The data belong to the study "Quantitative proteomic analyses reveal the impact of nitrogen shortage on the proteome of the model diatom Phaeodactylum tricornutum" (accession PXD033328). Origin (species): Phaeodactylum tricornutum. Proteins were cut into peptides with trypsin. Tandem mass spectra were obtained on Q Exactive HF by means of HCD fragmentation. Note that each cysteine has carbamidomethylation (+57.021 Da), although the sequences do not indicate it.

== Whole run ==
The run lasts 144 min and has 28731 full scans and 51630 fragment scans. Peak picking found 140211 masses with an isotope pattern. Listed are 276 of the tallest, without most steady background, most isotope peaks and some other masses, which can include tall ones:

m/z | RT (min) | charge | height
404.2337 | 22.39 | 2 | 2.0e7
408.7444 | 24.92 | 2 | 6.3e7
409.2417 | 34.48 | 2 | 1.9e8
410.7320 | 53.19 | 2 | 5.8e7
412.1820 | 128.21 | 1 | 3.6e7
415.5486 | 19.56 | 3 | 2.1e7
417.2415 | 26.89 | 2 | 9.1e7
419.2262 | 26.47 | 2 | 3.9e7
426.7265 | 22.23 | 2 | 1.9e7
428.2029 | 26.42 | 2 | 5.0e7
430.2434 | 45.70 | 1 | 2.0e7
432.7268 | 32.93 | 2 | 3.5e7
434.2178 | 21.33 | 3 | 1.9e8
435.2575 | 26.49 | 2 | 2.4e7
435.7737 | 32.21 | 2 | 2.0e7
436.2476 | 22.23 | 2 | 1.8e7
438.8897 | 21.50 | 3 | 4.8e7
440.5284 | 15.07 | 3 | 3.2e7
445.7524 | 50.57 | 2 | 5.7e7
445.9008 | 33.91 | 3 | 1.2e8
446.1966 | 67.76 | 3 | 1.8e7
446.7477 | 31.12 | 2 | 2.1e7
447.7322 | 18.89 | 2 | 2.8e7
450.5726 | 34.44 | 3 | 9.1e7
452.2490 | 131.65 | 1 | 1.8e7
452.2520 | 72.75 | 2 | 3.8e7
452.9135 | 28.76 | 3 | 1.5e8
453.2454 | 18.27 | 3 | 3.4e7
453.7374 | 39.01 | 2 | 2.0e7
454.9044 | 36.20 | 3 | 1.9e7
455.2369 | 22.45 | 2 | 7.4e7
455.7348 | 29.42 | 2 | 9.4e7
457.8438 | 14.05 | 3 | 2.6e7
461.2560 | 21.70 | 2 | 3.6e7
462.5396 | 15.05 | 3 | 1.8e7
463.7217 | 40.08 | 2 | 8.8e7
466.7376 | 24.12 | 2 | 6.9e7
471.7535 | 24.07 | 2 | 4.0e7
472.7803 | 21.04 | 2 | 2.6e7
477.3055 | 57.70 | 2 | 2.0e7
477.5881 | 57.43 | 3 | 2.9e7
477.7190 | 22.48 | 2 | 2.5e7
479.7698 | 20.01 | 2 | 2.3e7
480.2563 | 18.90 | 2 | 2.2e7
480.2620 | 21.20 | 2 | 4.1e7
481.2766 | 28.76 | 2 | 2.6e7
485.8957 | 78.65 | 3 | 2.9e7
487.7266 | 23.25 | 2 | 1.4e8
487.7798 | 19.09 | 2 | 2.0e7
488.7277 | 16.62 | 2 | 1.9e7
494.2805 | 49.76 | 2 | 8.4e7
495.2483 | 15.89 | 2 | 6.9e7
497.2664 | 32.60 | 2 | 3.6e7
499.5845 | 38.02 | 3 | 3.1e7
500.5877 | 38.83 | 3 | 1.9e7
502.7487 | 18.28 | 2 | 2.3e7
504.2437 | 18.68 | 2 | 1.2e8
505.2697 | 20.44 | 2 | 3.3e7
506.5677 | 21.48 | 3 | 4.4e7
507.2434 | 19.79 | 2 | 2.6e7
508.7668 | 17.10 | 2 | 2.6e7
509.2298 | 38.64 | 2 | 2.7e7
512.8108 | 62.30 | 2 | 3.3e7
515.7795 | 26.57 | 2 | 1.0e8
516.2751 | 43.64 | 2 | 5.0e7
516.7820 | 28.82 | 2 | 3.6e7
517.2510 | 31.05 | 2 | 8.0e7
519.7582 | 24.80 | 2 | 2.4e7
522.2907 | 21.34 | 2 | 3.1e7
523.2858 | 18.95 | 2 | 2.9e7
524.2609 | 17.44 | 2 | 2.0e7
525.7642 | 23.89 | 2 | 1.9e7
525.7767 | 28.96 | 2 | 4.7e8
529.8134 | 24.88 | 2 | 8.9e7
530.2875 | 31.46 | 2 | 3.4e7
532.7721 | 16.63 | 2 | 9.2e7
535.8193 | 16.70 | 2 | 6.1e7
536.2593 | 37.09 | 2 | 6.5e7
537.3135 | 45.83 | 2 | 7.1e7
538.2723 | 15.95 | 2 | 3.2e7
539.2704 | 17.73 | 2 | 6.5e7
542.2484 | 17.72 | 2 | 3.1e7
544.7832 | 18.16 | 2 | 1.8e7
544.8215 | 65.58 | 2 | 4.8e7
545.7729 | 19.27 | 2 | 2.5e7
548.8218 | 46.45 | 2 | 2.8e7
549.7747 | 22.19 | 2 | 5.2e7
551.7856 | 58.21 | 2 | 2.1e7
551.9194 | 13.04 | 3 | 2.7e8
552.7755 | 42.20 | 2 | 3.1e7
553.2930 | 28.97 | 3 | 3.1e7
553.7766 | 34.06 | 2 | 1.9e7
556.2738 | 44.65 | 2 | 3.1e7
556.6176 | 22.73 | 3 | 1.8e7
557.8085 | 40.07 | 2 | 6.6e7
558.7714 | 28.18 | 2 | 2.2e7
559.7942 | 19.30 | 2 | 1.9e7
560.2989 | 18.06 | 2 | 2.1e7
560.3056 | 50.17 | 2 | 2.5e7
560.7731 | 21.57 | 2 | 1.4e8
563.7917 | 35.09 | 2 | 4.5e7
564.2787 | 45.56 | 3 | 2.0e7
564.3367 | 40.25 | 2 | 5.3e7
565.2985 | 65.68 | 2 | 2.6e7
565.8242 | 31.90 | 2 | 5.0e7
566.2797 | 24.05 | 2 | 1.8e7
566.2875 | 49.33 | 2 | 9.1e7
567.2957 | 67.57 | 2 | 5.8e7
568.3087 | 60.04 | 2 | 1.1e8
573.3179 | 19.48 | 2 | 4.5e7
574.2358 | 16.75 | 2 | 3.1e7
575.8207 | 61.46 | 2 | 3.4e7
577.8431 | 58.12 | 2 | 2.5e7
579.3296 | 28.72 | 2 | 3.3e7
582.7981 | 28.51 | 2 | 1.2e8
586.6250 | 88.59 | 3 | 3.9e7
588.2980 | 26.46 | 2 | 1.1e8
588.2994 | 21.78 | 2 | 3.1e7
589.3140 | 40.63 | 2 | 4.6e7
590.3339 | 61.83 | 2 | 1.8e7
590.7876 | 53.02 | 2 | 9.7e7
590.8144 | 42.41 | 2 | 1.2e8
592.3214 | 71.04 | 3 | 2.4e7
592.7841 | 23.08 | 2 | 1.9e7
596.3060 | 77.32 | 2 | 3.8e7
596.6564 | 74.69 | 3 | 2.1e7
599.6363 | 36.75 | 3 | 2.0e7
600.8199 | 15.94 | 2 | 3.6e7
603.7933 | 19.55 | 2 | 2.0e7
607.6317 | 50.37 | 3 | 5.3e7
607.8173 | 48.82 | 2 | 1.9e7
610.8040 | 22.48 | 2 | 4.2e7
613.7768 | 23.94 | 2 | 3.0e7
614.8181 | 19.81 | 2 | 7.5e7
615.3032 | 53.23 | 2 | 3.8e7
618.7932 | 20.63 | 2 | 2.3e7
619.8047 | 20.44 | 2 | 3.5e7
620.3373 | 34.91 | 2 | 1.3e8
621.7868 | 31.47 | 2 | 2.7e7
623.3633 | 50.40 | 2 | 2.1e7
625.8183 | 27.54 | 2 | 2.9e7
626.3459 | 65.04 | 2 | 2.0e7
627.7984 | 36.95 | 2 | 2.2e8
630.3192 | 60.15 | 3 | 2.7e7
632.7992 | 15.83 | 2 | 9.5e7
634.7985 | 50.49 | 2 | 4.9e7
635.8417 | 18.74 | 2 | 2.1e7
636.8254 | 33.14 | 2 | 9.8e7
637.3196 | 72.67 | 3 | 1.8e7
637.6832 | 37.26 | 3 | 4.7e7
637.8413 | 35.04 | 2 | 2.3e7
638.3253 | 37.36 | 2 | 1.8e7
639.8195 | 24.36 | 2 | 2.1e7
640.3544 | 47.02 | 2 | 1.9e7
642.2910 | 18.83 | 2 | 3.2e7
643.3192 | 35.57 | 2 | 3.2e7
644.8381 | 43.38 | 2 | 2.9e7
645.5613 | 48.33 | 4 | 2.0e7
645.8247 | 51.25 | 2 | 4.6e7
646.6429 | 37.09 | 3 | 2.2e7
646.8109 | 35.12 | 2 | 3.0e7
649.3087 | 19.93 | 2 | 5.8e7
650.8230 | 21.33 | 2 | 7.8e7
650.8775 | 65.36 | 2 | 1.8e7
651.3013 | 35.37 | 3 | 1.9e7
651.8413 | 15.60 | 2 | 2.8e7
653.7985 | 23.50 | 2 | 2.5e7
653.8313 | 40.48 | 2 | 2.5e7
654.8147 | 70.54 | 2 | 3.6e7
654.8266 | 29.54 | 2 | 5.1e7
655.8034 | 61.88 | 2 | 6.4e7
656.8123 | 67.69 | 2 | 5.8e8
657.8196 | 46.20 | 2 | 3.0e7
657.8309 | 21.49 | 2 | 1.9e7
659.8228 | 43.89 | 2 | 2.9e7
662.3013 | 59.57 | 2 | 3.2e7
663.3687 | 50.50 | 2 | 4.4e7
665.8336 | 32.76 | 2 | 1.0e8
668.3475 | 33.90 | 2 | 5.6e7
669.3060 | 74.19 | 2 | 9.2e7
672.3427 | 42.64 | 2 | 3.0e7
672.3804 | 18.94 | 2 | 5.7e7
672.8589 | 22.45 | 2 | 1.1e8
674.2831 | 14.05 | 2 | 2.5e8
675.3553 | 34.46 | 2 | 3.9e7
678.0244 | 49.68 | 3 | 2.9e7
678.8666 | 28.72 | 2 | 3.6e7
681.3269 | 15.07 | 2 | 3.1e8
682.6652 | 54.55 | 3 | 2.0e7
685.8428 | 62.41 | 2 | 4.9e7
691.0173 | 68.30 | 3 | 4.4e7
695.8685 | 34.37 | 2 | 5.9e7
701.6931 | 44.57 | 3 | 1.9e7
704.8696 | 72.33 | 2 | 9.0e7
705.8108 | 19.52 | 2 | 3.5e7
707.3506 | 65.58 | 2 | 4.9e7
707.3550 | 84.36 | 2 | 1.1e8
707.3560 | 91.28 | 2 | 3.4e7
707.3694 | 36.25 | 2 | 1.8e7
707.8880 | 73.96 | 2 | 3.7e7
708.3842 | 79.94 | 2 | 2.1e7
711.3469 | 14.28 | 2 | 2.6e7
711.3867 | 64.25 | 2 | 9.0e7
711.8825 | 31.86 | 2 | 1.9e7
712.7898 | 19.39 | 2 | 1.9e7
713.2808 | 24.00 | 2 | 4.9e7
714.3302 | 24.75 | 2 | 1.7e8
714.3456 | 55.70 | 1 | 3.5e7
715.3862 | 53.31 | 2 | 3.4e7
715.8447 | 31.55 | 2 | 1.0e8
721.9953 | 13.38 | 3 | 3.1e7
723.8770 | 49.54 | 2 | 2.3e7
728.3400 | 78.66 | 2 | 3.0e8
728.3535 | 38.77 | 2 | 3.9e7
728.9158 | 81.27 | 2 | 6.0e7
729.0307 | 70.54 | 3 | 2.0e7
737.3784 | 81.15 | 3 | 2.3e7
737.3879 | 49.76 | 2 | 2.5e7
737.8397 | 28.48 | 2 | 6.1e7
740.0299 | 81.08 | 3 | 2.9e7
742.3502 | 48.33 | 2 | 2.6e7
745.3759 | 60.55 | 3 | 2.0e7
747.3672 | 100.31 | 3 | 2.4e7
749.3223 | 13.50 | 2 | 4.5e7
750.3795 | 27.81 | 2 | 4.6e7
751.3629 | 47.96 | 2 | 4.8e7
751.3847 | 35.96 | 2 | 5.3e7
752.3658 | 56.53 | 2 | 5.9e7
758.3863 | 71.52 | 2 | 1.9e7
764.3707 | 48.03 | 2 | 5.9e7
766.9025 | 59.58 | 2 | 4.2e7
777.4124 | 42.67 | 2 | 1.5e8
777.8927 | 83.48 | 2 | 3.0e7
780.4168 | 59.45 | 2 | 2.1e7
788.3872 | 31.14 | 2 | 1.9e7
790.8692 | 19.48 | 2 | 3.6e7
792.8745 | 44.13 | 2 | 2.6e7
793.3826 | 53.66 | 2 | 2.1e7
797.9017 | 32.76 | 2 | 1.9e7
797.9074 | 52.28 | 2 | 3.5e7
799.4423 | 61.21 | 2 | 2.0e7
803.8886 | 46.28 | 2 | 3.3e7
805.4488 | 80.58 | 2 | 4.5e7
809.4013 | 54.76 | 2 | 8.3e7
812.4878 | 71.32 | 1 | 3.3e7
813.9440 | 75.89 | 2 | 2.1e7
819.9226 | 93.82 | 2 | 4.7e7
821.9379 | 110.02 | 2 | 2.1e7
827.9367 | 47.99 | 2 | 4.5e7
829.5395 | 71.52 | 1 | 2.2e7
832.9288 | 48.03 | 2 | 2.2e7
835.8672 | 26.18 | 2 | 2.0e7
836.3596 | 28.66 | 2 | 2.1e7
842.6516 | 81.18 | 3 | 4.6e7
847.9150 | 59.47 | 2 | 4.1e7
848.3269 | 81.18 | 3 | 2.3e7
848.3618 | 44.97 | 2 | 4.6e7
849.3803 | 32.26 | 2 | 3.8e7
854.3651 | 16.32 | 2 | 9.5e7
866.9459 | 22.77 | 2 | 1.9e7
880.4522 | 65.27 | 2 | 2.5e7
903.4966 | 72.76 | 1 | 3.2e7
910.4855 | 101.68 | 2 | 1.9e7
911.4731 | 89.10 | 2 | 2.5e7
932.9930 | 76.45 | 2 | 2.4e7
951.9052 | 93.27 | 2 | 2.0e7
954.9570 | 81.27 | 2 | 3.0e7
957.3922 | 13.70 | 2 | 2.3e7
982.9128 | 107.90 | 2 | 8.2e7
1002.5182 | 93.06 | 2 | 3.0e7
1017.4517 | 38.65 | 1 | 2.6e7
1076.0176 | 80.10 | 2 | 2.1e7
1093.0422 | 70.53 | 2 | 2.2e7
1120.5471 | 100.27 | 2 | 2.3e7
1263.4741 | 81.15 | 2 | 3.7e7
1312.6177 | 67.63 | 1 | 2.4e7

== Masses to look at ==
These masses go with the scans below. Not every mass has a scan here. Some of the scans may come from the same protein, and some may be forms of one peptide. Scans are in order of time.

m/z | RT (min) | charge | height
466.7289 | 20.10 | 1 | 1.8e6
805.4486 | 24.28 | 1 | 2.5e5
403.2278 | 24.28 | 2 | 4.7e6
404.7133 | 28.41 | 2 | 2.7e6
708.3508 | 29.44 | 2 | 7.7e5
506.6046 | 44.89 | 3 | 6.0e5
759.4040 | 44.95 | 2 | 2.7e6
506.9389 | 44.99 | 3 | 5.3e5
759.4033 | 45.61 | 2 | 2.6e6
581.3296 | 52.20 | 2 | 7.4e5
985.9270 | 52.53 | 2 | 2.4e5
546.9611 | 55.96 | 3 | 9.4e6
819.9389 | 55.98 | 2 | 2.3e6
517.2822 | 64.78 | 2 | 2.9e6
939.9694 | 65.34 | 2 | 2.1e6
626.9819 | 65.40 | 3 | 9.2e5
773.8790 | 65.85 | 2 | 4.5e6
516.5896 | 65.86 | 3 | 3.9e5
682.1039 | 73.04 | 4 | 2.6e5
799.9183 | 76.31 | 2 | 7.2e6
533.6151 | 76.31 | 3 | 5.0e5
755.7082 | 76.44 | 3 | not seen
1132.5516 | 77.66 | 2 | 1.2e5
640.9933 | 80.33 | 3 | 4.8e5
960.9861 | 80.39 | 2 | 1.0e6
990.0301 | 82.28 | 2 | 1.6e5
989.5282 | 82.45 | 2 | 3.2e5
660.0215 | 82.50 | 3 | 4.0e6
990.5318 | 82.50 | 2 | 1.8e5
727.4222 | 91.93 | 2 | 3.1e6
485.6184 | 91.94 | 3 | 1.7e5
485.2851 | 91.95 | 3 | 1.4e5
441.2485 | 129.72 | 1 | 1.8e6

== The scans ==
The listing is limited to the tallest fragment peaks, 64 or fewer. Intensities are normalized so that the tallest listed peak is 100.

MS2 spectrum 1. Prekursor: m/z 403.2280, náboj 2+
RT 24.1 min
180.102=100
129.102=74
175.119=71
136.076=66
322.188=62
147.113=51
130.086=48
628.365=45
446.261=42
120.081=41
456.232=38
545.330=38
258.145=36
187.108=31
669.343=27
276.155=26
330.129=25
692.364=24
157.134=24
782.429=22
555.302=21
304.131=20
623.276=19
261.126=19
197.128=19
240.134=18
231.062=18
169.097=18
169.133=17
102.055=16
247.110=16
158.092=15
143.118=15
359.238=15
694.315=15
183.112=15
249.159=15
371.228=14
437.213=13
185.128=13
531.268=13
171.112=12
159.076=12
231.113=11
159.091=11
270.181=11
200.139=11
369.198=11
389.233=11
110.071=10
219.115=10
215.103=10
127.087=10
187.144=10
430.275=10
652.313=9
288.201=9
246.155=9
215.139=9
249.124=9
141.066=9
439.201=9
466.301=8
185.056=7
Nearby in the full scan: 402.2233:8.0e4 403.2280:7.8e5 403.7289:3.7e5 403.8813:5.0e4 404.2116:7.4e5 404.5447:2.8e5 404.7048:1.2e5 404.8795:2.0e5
Best match: IM(ox)VGLEK (prob. 99%)
Assigned peaks: 102.055 = E immonium | 129.102 = y1-H2O+ | 130.086 = y1-NH3+ | 147.113 = y1+ | 197.128 = b2-CH4SO+ | 258.145 = y2-H2O+ | 261.126 = b2+ | 270.181 = internal VGL | 276.155 = y2+ | 304.131 = internal M(ox)VG | 371.228 = y3-H2O+ | 446.261 = y4+ | 466.301 = b5-CH4SO+ | 545.330 = y5+ | 628.365 = y6-CH4SO+ | 692.364 = y6+
Another precursor seems to contribute: VDDVLNVSGHR, 3+, precursor 404.21. Ions: 175.119 = y1+ | 215.103 = b2+ | 330.129 = b3+ | 369.198 = y3+ | 456.232 = y4+ | 555.302 = y5+ | 669.343 = y6+ | 782.429 = y7+

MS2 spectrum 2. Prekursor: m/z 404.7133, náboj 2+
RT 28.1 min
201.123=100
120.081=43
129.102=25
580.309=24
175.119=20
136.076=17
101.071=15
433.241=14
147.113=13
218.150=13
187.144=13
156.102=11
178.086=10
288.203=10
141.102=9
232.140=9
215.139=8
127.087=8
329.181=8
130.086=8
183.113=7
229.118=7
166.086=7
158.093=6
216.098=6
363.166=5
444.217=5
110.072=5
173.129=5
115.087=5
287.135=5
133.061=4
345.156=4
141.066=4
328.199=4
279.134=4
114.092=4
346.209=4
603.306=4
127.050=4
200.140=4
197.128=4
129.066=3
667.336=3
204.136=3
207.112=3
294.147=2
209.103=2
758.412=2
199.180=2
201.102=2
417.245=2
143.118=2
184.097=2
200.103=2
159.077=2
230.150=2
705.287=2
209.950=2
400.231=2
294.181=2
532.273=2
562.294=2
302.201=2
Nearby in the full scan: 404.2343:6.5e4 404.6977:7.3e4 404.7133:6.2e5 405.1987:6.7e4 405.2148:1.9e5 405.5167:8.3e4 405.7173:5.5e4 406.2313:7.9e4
Best match: DIFSQAK (prob. 98%)
Assigned peaks: 101.071 = Q immonium | 120.081 = F immonium | 129.102 = y1-H2O+ | 130.086 = y1-NH3+ | 147.113 = y1+ | 200.103 = internal QA | 200.140 = y2-H2O+ | 201.123 = a2+ | 216.098 = internal SQ | 218.150 = y2+ | 229.118 = b2+ | 287.135 = internal SQA | 328.199 = y3-H2O+ | 329.181 = y3-NH3+ | 345.156 = internal FSQ-H2O | 346.209 = y3+ | 363.166 = internal FSQ | 433.241 = y4+ | 562.294 = y5-H2O+ | 580.309 = y5+

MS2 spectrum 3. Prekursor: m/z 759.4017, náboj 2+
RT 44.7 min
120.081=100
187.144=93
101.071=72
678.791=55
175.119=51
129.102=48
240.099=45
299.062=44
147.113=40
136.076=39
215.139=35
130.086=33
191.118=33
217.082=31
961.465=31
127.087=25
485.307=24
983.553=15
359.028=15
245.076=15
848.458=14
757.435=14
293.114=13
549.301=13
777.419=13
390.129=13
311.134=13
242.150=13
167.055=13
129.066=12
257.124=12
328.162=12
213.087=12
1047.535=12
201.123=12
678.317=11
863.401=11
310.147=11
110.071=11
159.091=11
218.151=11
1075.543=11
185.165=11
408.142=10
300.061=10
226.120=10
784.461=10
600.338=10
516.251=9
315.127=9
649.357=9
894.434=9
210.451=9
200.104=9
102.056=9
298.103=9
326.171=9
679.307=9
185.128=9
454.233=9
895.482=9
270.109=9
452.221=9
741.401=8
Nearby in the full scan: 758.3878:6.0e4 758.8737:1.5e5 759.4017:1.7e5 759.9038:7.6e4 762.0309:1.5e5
Best match: TLQQAQALDAM(ox)LAK (prob. 99%)
Assigned peaks: 101.071 = Q immonium | 129.102 = y1-H2O+ | 130.086 = y1-NH3+ | 147.113 = y1+ | 187.144 = a2+ | 201.123 = y2-NH3+ | 215.139 = b2+ | 218.151 = y2+ | 326.171 = b3-NH3+ | 328.162 = internal QQA | 454.233 = b4-NH3+ | 485.307 = y5-CH4SO+ | 549.301 = y5+ | 600.338 = y6-CH4SO+ | 741.401 = b7+ | 777.419 = y7+ | 784.461 = y8-CH4SO+ | 848.458 = y8+ | 983.553 = y10-CH4SO+

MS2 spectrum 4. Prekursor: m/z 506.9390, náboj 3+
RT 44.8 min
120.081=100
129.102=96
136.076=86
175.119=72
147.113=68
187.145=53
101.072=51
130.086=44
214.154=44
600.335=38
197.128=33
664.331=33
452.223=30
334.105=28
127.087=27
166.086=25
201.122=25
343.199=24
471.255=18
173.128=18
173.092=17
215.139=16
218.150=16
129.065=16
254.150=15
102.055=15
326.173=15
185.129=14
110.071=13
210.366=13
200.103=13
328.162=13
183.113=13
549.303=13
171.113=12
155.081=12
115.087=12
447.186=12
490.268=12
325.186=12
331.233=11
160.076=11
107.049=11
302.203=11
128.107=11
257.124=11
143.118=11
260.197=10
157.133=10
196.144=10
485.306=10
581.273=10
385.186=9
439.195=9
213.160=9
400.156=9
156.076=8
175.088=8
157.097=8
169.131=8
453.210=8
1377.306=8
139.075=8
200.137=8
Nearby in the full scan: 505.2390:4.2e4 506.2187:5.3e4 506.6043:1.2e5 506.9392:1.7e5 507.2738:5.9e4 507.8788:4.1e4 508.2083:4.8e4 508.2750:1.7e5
Best match: TLQQAQALDAM(ox)LAK selected as M+1 (prob. 99%)
Assigned peaks: 101.072 = Q immonium | 129.102 = y1-H2O+ | 130.086 = y1-NH3+ | 147.113 = y1+ | 187.145 = a2+ | 197.128 = b2-H2O+ | 200.137 = y2-H2O+ | 201.122 = y2-NH3+ | 215.139 = b2+ | 218.150 = y2+ | 325.186 = b3-H2O+ | 326.173 = b3-NH3+ | 328.162 = internal QQA | 331.233 = y3+ | 334.105 = internal DAM(ox) | 343.199 = b3+ | 471.255 = b4+ | 485.306 = y5-CH4SO+ | 549.303 = y5+ | 600.335 = y6-CH4SO+ | 664.331 = y6+

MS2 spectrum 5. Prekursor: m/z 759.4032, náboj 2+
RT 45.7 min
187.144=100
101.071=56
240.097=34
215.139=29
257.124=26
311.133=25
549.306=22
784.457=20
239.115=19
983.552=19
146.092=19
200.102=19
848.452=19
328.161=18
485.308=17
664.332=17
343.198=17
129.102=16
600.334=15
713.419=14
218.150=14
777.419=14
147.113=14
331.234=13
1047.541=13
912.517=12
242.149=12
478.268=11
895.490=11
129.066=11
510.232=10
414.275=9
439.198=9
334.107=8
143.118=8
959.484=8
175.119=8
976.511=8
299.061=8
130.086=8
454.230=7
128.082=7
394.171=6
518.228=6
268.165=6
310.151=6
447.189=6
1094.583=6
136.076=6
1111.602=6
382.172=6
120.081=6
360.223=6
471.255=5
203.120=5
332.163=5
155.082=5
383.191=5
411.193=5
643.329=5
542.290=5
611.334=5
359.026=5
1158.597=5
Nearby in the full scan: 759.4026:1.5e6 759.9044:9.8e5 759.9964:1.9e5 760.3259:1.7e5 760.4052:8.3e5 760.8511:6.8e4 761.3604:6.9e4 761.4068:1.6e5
Same precursor as scan 3. Recurring here: scan 3's b2+, y1+, y2+, y5+, y7+ and y8+.
Best match: TLQQAQALDAM(ox)LAK (prob. 99%)
Assigned peaks: 101.071 = Q immonium | 129.102 = y1-H2O+ | 130.086 = y1-NH3+ | 147.113 = y1+ | 187.144 = a2+ | 215.139 = b2+ | 218.150 = y2+ | 328.161 = internal QQA | 331.234 = y3+ | 332.163 = internal AM(ox)L | 334.107 = internal DAM(ox) | 343.198 = b3+ | 447.189 = internal LDAM(ox) | 454.230 = b4-NH3+ | 471.255 = b4+ | 478.268 = y4+ | 485.308 = y5-CH4SO+ | 542.290 = b5+ | 549.306 = y5+ | 600.334 = y6-CH4SO+ | 643.329 = y12-H2O++ | 664.332 = y6+ | 713.419 = y7-CH4SO+ | 777.419 = y7+ | 784.457 = y8-CH4SO+ | 848.452 = y8+ | 912.517 = y9-CH4SO+ | 959.484 = y9-NH3+ | 976.511 = y9+ | 983.552 = y10-CH4SO+ | 1047.541 = y10+ | 1111.602 = y11-CH4SO+

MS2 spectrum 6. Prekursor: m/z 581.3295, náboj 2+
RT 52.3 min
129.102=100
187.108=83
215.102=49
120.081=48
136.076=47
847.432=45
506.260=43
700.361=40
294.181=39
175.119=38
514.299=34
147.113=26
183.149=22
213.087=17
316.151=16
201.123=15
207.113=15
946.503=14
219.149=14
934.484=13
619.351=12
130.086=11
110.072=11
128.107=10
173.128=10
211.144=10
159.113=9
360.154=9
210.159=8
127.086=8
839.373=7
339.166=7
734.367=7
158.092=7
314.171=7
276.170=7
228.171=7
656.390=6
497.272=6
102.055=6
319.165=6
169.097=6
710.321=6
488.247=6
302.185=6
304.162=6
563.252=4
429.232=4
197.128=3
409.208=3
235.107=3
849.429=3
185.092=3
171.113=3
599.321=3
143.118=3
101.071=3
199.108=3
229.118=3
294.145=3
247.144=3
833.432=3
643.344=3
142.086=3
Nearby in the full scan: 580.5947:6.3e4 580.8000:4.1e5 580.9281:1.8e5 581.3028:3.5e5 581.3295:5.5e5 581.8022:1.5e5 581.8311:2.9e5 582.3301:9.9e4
Best match: KVTVDLPDFK (prob. 99%)
Assigned peaks: 120.081 = F immonium | 129.102 = y1-H2O+ | 130.086 = y1-NH3+ | 147.113 = y1+ | 210.159 = b2-H2O+ | 211.144 = b2-NH3+ | 228.171 = b2+ | 276.170 = y2-H2O+ | 294.181 = y2+ | 316.151 = internal TVD | 360.154 = internal PDF | 409.208 = y3+ | 429.232 = internal TVDL | 488.247 = y4-H2O+ | 506.260 = y4+ | 619.351 = y5+ | 656.390 = b6+ | 734.367 = y6+ | 833.432 = y7+ | 934.484 = y8+

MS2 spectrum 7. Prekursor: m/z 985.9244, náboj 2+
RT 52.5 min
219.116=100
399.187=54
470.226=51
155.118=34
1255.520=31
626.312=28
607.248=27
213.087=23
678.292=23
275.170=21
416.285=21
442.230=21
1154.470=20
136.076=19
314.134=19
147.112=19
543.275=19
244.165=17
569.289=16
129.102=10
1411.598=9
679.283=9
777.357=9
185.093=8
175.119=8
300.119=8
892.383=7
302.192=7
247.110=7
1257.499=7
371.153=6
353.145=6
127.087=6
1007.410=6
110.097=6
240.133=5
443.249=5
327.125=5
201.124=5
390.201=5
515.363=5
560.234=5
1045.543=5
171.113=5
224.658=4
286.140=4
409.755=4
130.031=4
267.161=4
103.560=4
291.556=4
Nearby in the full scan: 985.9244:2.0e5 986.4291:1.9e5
Best match: M(ox)VPDTGVTFDDVAGCDGAK (prob. 99%)
Assigned peaks: 129.102 = y1-H2O+ | 147.112 = y1+ | 201.124 = y2-NH3+ | 219.116 = a2+ | 247.110 = b2+ | 275.170 = y3+ | 286.140 = internal DVA | 314.134 = internal PDT | 371.153 = internal PDTG | 390.201 = y4+ | 470.226 = internal PDTGV | 560.234 = b5+ | 607.248 = y6+ | 678.292 = y7+ | 777.357 = y8+ | 892.383 = y9+ | 1007.410 = y10+ | 1154.470 = y11+ | 1255.520 = y12+ | 1411.598 = y14+

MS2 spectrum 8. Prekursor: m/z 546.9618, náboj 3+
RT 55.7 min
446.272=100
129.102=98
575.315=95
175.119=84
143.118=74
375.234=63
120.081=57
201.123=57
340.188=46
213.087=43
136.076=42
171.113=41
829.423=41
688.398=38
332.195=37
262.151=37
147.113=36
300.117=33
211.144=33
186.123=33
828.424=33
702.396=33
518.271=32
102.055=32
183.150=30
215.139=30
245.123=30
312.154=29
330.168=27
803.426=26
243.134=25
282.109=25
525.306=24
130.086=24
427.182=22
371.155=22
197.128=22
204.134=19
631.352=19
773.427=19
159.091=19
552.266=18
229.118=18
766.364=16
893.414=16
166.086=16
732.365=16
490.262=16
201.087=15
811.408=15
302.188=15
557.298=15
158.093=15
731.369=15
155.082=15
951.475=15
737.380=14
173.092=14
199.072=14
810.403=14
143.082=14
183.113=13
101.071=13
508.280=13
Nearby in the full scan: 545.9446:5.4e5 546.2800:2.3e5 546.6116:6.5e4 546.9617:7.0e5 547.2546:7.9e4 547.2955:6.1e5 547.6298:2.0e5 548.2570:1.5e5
Best match: GKPLEPDVDLEAISR (prob. 99%)
Assigned peaks: 102.055 = E immonium | 158.093 = y1-NH3+ | 175.119 = y1+ | 186.123 = b2+ | 245.123 = y2-NH3+ | 262.151 = y2+ | 312.154 = internal PDV | 340.188 = internal PLE | 375.234 = y3+ | 427.182 = internal PDVD | 446.272 = y4+ | 508.280 = b5-NH3+ | 525.306 = b5+ | 552.266 = internal PLEPD | 557.298 = y5-H2O+ | 575.315 = y5+ | 688.398 = y6+ | 737.380 = b7+ | 803.426 = y7+ | 951.475 = b9+

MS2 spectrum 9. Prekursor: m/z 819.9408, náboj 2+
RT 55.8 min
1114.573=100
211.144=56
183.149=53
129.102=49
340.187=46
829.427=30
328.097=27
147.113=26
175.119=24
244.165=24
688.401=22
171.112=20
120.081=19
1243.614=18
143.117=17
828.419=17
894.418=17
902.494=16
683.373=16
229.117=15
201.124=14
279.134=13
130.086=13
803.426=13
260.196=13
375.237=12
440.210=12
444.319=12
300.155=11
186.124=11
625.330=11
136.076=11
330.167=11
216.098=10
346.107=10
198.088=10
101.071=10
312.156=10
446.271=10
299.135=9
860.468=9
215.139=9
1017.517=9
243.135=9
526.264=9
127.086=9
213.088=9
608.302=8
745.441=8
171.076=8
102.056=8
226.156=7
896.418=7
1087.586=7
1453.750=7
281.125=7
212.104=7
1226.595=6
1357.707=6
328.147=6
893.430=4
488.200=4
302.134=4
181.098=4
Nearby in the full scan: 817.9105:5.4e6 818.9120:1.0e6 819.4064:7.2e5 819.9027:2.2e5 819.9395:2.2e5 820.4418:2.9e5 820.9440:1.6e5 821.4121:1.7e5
Same neutral mass as scan 8, in a different charge state and at about the same time. Recurring here: scan 8's b2+, y1+, y3+, y4+, y6+ and y7+.
Best match: GKPLEPDVDLEAISR (prob. 98%)
Assigned peaks: 102.056 = E immonium | 175.119 = y1+ | 186.124 = b2+ | 312.156 = internal PDV | 340.187 = internal PLE | 375.237 = y3+ | 446.271 = y4+ | 688.401 = y6+ | 803.426 = y7+ | 902.494 = y8+ | 1017.517 = y9+ | 1114.573 = y10+ | 1226.595 = y11-NH3+ | 1243.614 = y11+ | 1453.750 = y13+

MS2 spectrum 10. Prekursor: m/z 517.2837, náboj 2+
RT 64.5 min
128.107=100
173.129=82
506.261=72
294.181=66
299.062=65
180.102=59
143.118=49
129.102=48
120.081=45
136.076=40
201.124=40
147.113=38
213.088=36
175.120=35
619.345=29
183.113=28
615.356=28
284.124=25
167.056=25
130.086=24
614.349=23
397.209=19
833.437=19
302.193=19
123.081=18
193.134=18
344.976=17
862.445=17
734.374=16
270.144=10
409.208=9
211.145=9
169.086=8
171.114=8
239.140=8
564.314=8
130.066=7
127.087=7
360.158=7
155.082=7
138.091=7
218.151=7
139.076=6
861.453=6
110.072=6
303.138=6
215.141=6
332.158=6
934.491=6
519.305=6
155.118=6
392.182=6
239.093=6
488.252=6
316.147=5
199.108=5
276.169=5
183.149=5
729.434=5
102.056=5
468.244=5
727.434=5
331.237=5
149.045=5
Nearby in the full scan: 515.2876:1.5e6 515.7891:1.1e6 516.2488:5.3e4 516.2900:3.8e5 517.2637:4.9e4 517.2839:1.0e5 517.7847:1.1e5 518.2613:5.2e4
Against scan 6, this peptide measures about 128.09 Da lighter. Recurring here: scan 6's y1+, y2+, y3+, y4+, y5+, y6+, y7+ and y8+.
Best match: VTVDLPDFK (prob. 99%)
Assigned peaks: 120.081 = F immonium | 129.102 = y1-H2O+ | 130.086 = y1-NH3+ | 147.113 = y1+ | 173.129 = a2+ | 183.113 = b2-H2O+ | 201.124 = b2+ | 276.169 = y2-H2O+ | 294.181 = y2+ | 360.158 = internal PDF | 392.182 = y3-NH3+ | 397.209 = b4-H2O+ | 409.208 = y3+ | 488.252 = y4-H2O+ | 506.261 = y4+ | 619.345 = y5+ | 734.374 = y6+ | 833.437 = y7+ | 934.491 = y8+

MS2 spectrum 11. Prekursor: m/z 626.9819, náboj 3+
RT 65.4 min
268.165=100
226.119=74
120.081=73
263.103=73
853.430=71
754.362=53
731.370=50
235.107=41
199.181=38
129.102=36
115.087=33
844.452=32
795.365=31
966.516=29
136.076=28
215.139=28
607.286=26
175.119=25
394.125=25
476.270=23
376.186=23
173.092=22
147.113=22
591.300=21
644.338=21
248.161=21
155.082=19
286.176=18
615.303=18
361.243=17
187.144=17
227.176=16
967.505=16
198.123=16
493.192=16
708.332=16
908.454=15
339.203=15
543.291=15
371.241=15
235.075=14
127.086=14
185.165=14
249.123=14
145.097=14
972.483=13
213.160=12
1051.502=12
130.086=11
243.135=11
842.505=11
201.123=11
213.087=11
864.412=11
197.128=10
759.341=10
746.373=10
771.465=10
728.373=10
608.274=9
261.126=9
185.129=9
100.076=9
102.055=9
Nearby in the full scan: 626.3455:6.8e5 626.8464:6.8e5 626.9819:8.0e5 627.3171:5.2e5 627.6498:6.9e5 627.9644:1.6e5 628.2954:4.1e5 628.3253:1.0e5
Best match: IESM(ox)LGVPQLSTGDM(ox)LR (prob. 90%)
Assigned peaks: 102.055 = E immonium | 175.119 = y1+ | 215.139 = a2+ | 243.135 = b2+ | 371.241 = y3-CH4SO+ | 543.291 = y5-CH4SO+ | 607.286 = y5+ | 644.338 = y6-CH4SO+ | 708.332 = y6+ | 728.373 = b7-H2O+ | 731.370 = y7-CH4SO+ | 746.373 = b7+ | 795.365 = y7+ | 844.452 = y8-CH4SO+ | 908.454 = y8+
Another precursor seems to contribute: ATLIVYDDLTK, 2+, precursor 626.35. Ions: 147.113 = y1+ | 173.092 = b2+ | 248.161 = y2+ | 286.176 = b3+ | 361.243 = y3+ | 476.270 = y4+ | 591.300 = y5+ | 754.362 = y6+ | 853.430 = y7+ | 966.516 = y8+

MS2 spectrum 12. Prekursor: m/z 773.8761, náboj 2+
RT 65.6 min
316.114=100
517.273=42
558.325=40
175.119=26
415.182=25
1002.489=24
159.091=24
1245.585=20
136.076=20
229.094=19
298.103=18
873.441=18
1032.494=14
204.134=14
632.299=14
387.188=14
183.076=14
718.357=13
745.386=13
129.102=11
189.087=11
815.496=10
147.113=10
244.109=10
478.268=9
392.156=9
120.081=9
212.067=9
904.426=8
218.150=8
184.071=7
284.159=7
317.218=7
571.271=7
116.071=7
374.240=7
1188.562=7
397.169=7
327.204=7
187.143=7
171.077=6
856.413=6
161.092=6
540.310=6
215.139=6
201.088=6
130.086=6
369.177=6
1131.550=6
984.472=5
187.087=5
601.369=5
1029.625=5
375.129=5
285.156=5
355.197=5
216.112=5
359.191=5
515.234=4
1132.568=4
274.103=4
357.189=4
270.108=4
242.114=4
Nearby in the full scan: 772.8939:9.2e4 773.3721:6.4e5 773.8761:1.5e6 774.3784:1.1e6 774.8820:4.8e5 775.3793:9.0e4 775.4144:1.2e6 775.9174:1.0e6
Best match: STIGWEQIDGAVDR (prob. 99%)
Assigned peaks: 159.091 = W immonium | 161.092 = a2+ | 171.077 = b2-H2O+ | 175.119 = y1+ | 189.087 = b2+ | 284.159 = b3-H2O+ | 357.189 = internal IGW | 359.191 = b4+ | 517.273 = y5+ | 632.299 = y6+ | 745.386 = y7+ | 856.413 = y8-NH3+ | 873.441 = y8+ | 984.472 = y9-H2O+ | 1002.489 = y9+ | 1188.562 = y10+ | 1245.585 = y11+

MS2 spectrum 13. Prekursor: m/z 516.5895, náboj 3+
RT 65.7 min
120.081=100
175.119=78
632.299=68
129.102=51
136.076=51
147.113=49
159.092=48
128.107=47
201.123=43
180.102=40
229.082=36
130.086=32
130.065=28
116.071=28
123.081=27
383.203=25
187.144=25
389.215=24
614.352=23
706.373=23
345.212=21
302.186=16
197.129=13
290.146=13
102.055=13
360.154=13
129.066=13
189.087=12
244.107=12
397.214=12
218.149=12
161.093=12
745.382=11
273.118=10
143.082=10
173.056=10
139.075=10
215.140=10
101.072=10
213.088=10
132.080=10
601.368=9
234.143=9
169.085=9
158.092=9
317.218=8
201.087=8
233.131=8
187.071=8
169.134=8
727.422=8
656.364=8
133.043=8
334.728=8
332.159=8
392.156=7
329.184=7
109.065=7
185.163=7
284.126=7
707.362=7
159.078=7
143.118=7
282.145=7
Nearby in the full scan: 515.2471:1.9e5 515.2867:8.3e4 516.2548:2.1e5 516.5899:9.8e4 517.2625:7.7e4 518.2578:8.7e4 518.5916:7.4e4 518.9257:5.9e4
Best match: STIGWEQIDGAVDR selected as M+1 (prob. 90%)
Assigned peaks: 101.072 = Q immonium | 102.055 = E immonium | 158.092 = y1-NH3+ | 159.092 = W immonium | 161.093 = a2+ | 175.119 = y1+ | 189.087 = b2+ | 273.118 = y2-NH3+ | 290.146 = y2+ | 389.215 = y3+ | 632.299 = y6+ | 745.382 = y7+

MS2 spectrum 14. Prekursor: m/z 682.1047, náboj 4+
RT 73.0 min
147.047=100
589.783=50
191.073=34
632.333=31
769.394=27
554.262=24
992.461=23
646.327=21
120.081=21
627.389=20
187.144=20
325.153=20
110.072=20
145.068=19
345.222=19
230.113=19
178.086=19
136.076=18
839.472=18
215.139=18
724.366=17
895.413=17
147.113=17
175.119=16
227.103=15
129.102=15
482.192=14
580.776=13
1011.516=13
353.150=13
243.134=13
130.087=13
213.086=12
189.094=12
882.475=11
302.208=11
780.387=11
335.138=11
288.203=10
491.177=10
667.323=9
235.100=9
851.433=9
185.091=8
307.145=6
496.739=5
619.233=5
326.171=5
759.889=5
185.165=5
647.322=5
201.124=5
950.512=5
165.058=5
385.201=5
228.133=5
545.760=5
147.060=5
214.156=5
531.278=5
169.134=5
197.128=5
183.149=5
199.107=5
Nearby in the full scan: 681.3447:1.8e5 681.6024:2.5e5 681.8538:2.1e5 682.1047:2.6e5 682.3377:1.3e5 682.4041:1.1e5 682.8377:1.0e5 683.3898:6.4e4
Best match: ELVAYHEAGHAIVGALVPDYDQVQK selected as M+3 (prob. 90%)
Assigned peaks: 110.072 = H immonium | 129.102 = y1-H2O+ | 130.087 = y1-NH3+ | 136.076 = Y immonium | 147.113 = y1+ | 215.139 = a2+ | 228.133 = internal VGA | 243.134 = b2+ | 491.177 = internal PDYD | 496.739 = y8++ | 554.262 = b10++ | 580.776 = b11-H2O++ | 589.783 = b11++ | 619.233 = internal PDYDQ | 646.327 = b12++ | 724.366 = b14++ | 759.889 = b15++ | 780.387 = y6+ | 895.413 = y7+ | 992.461 = y8+

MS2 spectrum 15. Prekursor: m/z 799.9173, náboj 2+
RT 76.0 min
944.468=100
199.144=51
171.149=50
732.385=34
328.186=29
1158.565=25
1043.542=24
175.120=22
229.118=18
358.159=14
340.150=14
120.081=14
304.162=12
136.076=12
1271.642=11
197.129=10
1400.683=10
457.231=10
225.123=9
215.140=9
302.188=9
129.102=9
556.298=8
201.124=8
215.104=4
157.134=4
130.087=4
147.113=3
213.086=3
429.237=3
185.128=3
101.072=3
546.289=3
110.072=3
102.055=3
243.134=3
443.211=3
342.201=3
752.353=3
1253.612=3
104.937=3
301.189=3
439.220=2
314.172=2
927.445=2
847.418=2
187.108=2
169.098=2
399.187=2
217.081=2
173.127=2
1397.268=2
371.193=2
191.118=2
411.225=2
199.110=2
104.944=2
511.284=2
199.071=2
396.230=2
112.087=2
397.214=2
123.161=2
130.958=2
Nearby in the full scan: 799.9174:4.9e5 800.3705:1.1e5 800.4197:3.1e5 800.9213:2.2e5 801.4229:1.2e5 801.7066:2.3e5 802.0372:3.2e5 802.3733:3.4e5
Best match: VVELDVPDSVLEER (prob. 99%)
Assigned peaks: 102.055 = E immonium | 112.087 = R-NH3 immonium | 169.098 = internal SV-H2O | 171.149 = a2+ | 175.120 = y1+ | 187.108 = internal SV | 197.129 = internal VP | 199.144 = b2+ | 201.124 = internal VE-CO | 213.086 = internal PD | 215.104 = internal DV | 215.140 = internal EL-CO | 225.123 = internal EL-H2O | 229.118 = internal VE | 243.134 = internal EL | 304.162 = y2+ | 328.186 = b3+ | 340.150 = internal ELD-H2O | 342.201 = internal VEL | 358.159 = internal ELD | 399.187 = internal VPDS | 429.237 = internal SVLE | 457.231 = internal VELD | 546.289 = y4+ | 556.298 = b5+ | 732.385 = y6+ | 847.418 = y7+ | 927.445 = y8-NH3+ | 944.468 = y8+ | 1043.542 = y9+ | 1158.565 = y10+ | 1271.642 = y11+ | 1400.683 = y12+

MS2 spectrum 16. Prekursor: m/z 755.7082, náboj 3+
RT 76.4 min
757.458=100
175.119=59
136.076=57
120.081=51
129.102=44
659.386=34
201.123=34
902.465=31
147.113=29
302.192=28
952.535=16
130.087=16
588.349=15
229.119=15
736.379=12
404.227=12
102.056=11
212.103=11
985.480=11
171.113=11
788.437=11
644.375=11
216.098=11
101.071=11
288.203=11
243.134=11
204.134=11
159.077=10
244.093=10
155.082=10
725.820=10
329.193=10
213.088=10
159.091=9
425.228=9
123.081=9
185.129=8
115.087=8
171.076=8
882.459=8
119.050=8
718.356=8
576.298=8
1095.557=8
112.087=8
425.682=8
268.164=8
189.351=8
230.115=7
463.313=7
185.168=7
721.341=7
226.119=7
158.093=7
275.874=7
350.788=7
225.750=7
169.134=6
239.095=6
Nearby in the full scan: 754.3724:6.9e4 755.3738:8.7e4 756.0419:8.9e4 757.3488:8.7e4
Best match: TPGFSGAQLENLM(ox)NEAAISAAR selected as M+1 (prob. 85%)
Assigned peaks: 101.071 = Q immonium | 102.056 = E immonium | 112.087 = R-NH3 immonium | 120.081 = F immonium | 158.093 = y1-NH3+ | 171.113 = a2+ | 175.119 = y1+ | 212.103 = internal SAA-H2O | 216.098 = internal SGA | 230.115 = internal SAA | 404.227 = y4+ | 588.349 = y6+ | 659.386 = y7+ | 788.437 = y8+ | 902.465 = y9+

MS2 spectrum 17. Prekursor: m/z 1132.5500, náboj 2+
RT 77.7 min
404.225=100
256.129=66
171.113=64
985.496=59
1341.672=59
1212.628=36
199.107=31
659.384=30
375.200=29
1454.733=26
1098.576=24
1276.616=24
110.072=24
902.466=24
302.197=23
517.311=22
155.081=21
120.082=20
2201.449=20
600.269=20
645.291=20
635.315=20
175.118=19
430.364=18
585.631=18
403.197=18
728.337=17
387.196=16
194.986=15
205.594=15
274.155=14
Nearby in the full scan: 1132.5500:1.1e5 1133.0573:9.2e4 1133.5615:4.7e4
Best match: TPGFSGAQLENLM(ox)NEAAISAAR (prob. 90%)
Assigned peaks: 120.082 = F immonium | 155.081 = internal PG | 171.113 = a2+ | 175.118 = y1+ | 199.107 = b2+ | 256.129 = b3+ | 375.200 = a4+ | 387.196 = y4-NH3+ | 403.197 = b4+ | 404.225 = y4+ | 517.311 = y5+ | 659.384 = y7+ | 728.337 = b8-H2O+ | 902.466 = y9+ | 1212.628 = y12-CH4SO+ | 1341.672 = y13-CH4SO+

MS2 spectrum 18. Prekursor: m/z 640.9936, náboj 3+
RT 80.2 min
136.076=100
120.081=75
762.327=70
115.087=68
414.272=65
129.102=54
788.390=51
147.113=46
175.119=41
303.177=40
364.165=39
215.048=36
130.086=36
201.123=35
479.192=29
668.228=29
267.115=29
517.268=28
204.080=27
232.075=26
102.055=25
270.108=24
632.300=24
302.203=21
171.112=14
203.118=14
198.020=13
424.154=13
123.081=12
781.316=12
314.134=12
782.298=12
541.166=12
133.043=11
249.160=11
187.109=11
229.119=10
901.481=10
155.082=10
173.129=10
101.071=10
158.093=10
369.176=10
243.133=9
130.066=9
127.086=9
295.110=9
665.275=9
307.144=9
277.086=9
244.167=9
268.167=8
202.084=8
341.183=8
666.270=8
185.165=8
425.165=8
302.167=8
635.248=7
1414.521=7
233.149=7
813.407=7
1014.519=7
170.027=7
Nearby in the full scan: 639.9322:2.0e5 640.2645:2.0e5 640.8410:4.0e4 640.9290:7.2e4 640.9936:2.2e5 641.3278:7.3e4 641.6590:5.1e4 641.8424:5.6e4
Best match: VTFSADGTQLLGVDVDGAR (prob. 90%)
Assigned peaks: 101.071 = Q immonium | 120.081 = F immonium | 158.093 = y1-NH3+ | 173.129 = a2+ | 175.119 = y1+ | 201.123 = b2+ | 303.177 = y3+ | 517.268 = y5+ | 632.300 = y6+ | 788.390 = y8+ | 901.481 = y9+

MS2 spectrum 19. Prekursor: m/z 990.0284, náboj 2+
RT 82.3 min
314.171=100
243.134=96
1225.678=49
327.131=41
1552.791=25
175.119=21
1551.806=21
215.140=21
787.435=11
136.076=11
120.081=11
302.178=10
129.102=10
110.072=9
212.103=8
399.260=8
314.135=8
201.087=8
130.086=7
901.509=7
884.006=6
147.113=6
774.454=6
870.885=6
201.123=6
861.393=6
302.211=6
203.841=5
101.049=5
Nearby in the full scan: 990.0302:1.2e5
Best match: IEALPNDPDLLTSLTTHK selected as M+1 (prob. 90%)
Assigned peaks: 110.072 = H immonium | 129.102 = y1-H2O+ | 130.086 = y1-NH3+ | 147.113 = y1+ | 201.087 = internal EA | 201.123 = internal SL | 212.103 = internal PN | 215.140 = a2+ | 243.134 = b2+ | 314.171 = b3+ | 327.131 = internal PND | 787.435 = y7+ | 1225.678 = y11+ | 1551.806 = y14+

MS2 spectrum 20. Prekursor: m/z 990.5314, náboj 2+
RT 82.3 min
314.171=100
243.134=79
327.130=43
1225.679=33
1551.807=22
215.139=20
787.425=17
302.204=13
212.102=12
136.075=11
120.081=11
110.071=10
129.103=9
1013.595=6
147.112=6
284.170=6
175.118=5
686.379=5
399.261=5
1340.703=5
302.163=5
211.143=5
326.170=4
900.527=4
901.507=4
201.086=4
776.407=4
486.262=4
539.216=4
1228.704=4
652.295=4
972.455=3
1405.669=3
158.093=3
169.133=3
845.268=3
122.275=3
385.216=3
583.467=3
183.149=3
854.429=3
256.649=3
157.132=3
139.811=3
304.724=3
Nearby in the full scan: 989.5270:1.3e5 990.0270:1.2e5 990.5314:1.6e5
Best match: IEALPNDPDLLTSLTTHK selected as M+2 (prob. 99%)
Assigned peaks: 110.071 = H immonium | 129.103 = y1-H2O+ | 147.112 = y1+ | 183.149 = internal LP-CO | 201.086 = internal EA | 211.143 = internal LP | 212.102 = internal PN | 215.139 = a2+ | 243.134 = b2+ | 284.170 = y2+ | 314.171 = b3+ | 326.170 = internal PDL | 327.130 = internal PND | 385.216 = y3+ | 486.262 = y4+ | 652.295 = internal PNDPDL | 686.379 = y6+ | 776.407 = y14++ | 787.425 = y7+ | 900.527 = y8+ | 1013.595 = y9+ | 1225.679 = y11+ | 1340.703 = y12+ | 1551.807 = y14+

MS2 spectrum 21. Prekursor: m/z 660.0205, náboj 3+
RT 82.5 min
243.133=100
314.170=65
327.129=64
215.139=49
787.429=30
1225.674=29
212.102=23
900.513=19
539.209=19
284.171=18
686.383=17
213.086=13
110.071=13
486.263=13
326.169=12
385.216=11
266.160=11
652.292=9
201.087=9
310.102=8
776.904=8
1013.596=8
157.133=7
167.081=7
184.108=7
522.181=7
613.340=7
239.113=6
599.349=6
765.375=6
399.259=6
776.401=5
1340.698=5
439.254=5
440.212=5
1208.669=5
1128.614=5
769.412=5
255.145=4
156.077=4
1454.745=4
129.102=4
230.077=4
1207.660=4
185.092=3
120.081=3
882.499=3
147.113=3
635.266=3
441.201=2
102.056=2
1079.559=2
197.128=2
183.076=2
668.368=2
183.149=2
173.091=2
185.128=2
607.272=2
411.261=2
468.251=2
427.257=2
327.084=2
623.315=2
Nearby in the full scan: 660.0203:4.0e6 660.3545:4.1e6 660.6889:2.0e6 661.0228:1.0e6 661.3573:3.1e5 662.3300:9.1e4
Best match: IEALPNDPDLLTSLTTHK (prob. 99%)
Assigned peaks: 102.056 = E immonium | 110.071 = H immonium | 129.102 = y1-H2O+ | 147.113 = y1+ | 157.133 = internal AL-CO | 173.091 = internal EA-CO | 183.076 = internal EA-H2O | 184.108 = y3-H2O++ | 185.092 = internal DP-CO | 185.128 = internal AL | 201.087 = internal EA | 212.102 = internal PN | 213.086 = internal DP | 215.139 = a2+ | 230.077 = internal ND | 239.113 = internal TH | 243.133 = b2+ | 266.160 = y2-H2O+ | 284.171 = y2+ | 314.170 = b3+ | 326.169 = internal PDL | 327.129 = internal PND | 385.216 = y3+ | 399.259 = a4+ | 427.257 = b4+ | 439.254 = internal PDLL | 440.212 = internal LPND | 468.251 = y4-H2O+ | 486.263 = y4+ | 539.209 = internal PNDPD | 599.349 = y5+ | 613.340 = y11++ | 652.292 = internal PNDPDL | 668.368 = y6-H2O+ | 686.383 = y6+ | 769.412 = y7-H2O+ | 776.401 = y14++ | 776.904 = y14++ 13C | 787.429 = y7+ | 882.499 = y8-H2O+ | 900.513 = y8+ | 1013.596 = y9+ | 1128.614 = y10+ | 1207.660 = y11-H2O+ | 1208.669 = y11-H2O+ 13C | 1225.674 = y11+ | 1340.698 = y12+ | 1454.745 = y13+

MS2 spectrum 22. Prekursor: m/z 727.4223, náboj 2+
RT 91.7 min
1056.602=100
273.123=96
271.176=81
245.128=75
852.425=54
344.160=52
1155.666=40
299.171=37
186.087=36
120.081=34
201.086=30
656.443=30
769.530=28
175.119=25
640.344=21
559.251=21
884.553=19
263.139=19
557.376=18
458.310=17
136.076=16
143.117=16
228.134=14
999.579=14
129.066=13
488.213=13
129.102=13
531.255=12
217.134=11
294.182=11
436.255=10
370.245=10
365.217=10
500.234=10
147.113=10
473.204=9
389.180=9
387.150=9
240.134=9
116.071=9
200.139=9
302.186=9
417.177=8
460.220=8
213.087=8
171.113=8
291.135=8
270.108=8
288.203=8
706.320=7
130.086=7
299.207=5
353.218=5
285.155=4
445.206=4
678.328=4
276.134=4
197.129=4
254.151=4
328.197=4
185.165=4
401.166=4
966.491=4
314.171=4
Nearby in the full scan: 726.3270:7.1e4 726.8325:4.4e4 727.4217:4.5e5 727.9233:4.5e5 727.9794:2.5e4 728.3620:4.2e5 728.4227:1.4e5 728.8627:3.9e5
Best match: AGGLVGDDIVVGIIR (prob. 99%)
Assigned peaks: 129.066 = b2+ | 175.119 = y1+ | 186.087 = b3+ | 228.134 = internal GGL | 271.176 = y2-NH3+ | 288.203 = y2+ | 299.171 = b4+ | 387.150 = internal VGDD | 401.166 = internal GDDI | 458.310 = y4+ | 557.376 = y5+ | 656.443 = y6+ | 769.530 = y7+ | 884.553 = y8+ | 999.579 = y9+ | 1056.602 = y10+ | 1155.666 = y11+

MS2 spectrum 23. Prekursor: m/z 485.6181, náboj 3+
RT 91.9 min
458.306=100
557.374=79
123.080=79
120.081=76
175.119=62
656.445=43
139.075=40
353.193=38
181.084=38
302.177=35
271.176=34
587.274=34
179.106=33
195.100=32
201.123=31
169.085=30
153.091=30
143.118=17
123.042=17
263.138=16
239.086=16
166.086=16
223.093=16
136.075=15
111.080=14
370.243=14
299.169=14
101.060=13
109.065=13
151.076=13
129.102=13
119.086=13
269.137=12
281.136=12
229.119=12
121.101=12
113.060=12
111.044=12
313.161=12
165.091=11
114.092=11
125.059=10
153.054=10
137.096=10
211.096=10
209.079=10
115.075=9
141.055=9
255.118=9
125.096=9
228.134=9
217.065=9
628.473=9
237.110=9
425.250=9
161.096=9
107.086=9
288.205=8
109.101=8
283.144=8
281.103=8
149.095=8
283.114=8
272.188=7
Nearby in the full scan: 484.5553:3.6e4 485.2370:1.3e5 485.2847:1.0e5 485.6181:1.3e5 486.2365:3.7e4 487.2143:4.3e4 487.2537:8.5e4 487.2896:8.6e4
Best match: AGGLVGDDIVVGIIR selected as M+1 (prob. 90%)
Assigned peaks: 175.119 = y1+ | 228.134 = internal GGL | 271.176 = y2-NH3+ | 288.205 = y2+ | 299.169 = b4+ | 458.306 = y4+ | 557.374 = y5+ | 656.445 = y6+

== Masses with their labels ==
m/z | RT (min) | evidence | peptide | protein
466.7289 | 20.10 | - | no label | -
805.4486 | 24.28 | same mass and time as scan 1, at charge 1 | IM(ox)VGLEK | AAA+ ATPase domain-containing protein (B7FPI1)
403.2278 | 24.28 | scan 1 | IM(ox)VGLEK | AAA+ ATPase domain-containing protein (B7FPI1)
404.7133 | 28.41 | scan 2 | DIFSQAK | AAA+ ATPase domain-containing protein (B7FPI1)
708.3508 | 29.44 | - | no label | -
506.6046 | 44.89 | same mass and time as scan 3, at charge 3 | TLQQAQALDAM(ox)LAK | Adenylate kinase active site lid domain-containing protein (A0A8J9T915)
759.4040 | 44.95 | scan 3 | TLQQAQALDAM(ox)LAK | Adenylate kinase active site lid domain-containing protein (A0A8J9T915)
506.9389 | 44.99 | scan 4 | TLQQAQALDAM(ox)LAK selected as M+1 | Adenylate kinase active site lid domain-containing protein (A0A8J9T915)
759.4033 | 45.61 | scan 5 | TLQQAQALDAM(ox)LAK | Adenylate kinase active site lid domain-containing protein (A0A8J9T915)
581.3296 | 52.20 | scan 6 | KVTVDLPDFK | AAA+ ATPase domain-containing protein (B7FPI1)
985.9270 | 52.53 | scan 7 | M(ox)VPDTGVTFDDVAGCDGAK | AAA+ ATPase domain-containing protein (B7FPI1)
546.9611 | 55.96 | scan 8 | GKPLEPDVDLEAISR | AAA+ ATPase domain-containing protein (B7FPI1)
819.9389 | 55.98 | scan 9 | GKPLEPDVDLEAISR | AAA+ ATPase domain-containing protein (B7FPI1)
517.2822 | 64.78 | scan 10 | VTVDLPDFK | AAA+ ATPase domain-containing protein (B7FPI1)
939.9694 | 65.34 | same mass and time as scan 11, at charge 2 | IESM(ox)LGVPQLSTGDM(ox)LR | Adenylate kinase active site lid domain-containing protein (A0A8J9T915)
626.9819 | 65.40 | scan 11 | IESM(ox)LGVPQLSTGDM(ox)LR | Adenylate kinase active site lid domain-containing protein (A0A8J9T915)
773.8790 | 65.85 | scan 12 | STIGWEQIDGAVDR | AAA+ ATPase domain-containing protein (B7FPI1)
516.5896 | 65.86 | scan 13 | STIGWEQIDGAVDR selected as M+1 | AAA+ ATPase domain-containing protein (B7FPI1)
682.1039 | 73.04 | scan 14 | ELVAYHEAGHAIVGALVPDYDQVQK selected as M+3 | AAA+ ATPase domain-containing protein (B7FPI1)
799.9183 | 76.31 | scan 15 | VVELDVPDSVLEER | Adenylate kinase active site lid domain-containing protein (A0A8J9T915)
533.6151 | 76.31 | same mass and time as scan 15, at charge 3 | VVELDVPDSVLEER | Adenylate kinase active site lid domain-containing protein (A0A8J9T915)
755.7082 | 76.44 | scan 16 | TPGFSGAQLENLM(ox)NEAAISAAR selected as M+1 | AAA+ ATPase domain-containing protein (B7FPI1)
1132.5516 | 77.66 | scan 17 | TPGFSGAQLENLM(ox)NEAAISAAR | AAA+ ATPase domain-containing protein (B7FPI1)
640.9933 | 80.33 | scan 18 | VTFSADGTQLLGVDVDGAR | AAA+ ATPase domain-containing protein (B7FPI1)
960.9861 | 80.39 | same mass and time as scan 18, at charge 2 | VTFSADGTQLLGVDVDGAR | AAA+ ATPase domain-containing protein (B7FPI1)
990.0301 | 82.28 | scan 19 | IEALPNDPDLLTSLTTHK selected as M+1 | AAA+ ATPase domain-containing protein (B7FPI1)
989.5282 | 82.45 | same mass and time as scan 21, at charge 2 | IEALPNDPDLLTSLTTHK | AAA+ ATPase domain-containing protein (B7FPI1)
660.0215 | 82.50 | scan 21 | IEALPNDPDLLTSLTTHK | AAA+ ATPase domain-containing protein (B7FPI1)
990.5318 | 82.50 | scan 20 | IEALPNDPDLLTSLTTHK selected as M+2 | AAA+ ATPase domain-containing protein (B7FPI1)
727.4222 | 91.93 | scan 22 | AGGLVGDDIVVGIIR | Adenylate kinase active site lid domain-containing protein (A0A8J9T915)
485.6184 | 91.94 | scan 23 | AGGLVGDDIVVGIIR selected as M+1 | Adenylate kinase active site lid domain-containing protein (A0A8J9T915)
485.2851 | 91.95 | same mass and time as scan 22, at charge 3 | AGGLVGDDIVVGIIR | Adenylate kinase active site lid domain-containing protein (A0A8J9T915)
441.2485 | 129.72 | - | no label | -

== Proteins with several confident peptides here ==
- Scans 1, 2, 6, 7, 8, 9, 10, 12, 13, 14, 16, 17, 18, 19, 20 and 21: 11 peptides of AAA+ ATPase domain-containing protein (PHATRDRAFT_17504, B7FPI1). These scans cover residues 84-102, 105-122, 186-204, 278-284, 359-368, 380-394, 396-417, 421-441 and 452-476 of its 673 residues.
- Scans 3, 4, 5, 11, 15, 22 and 23: 4 peptides of Adenylate kinase active site lid domain-containing protein (PTTT1_LOCUS12853, A0A8J9T915). These scans cover residues 18-34, 53-67, 87-100 and 108-121 of its 228 residues.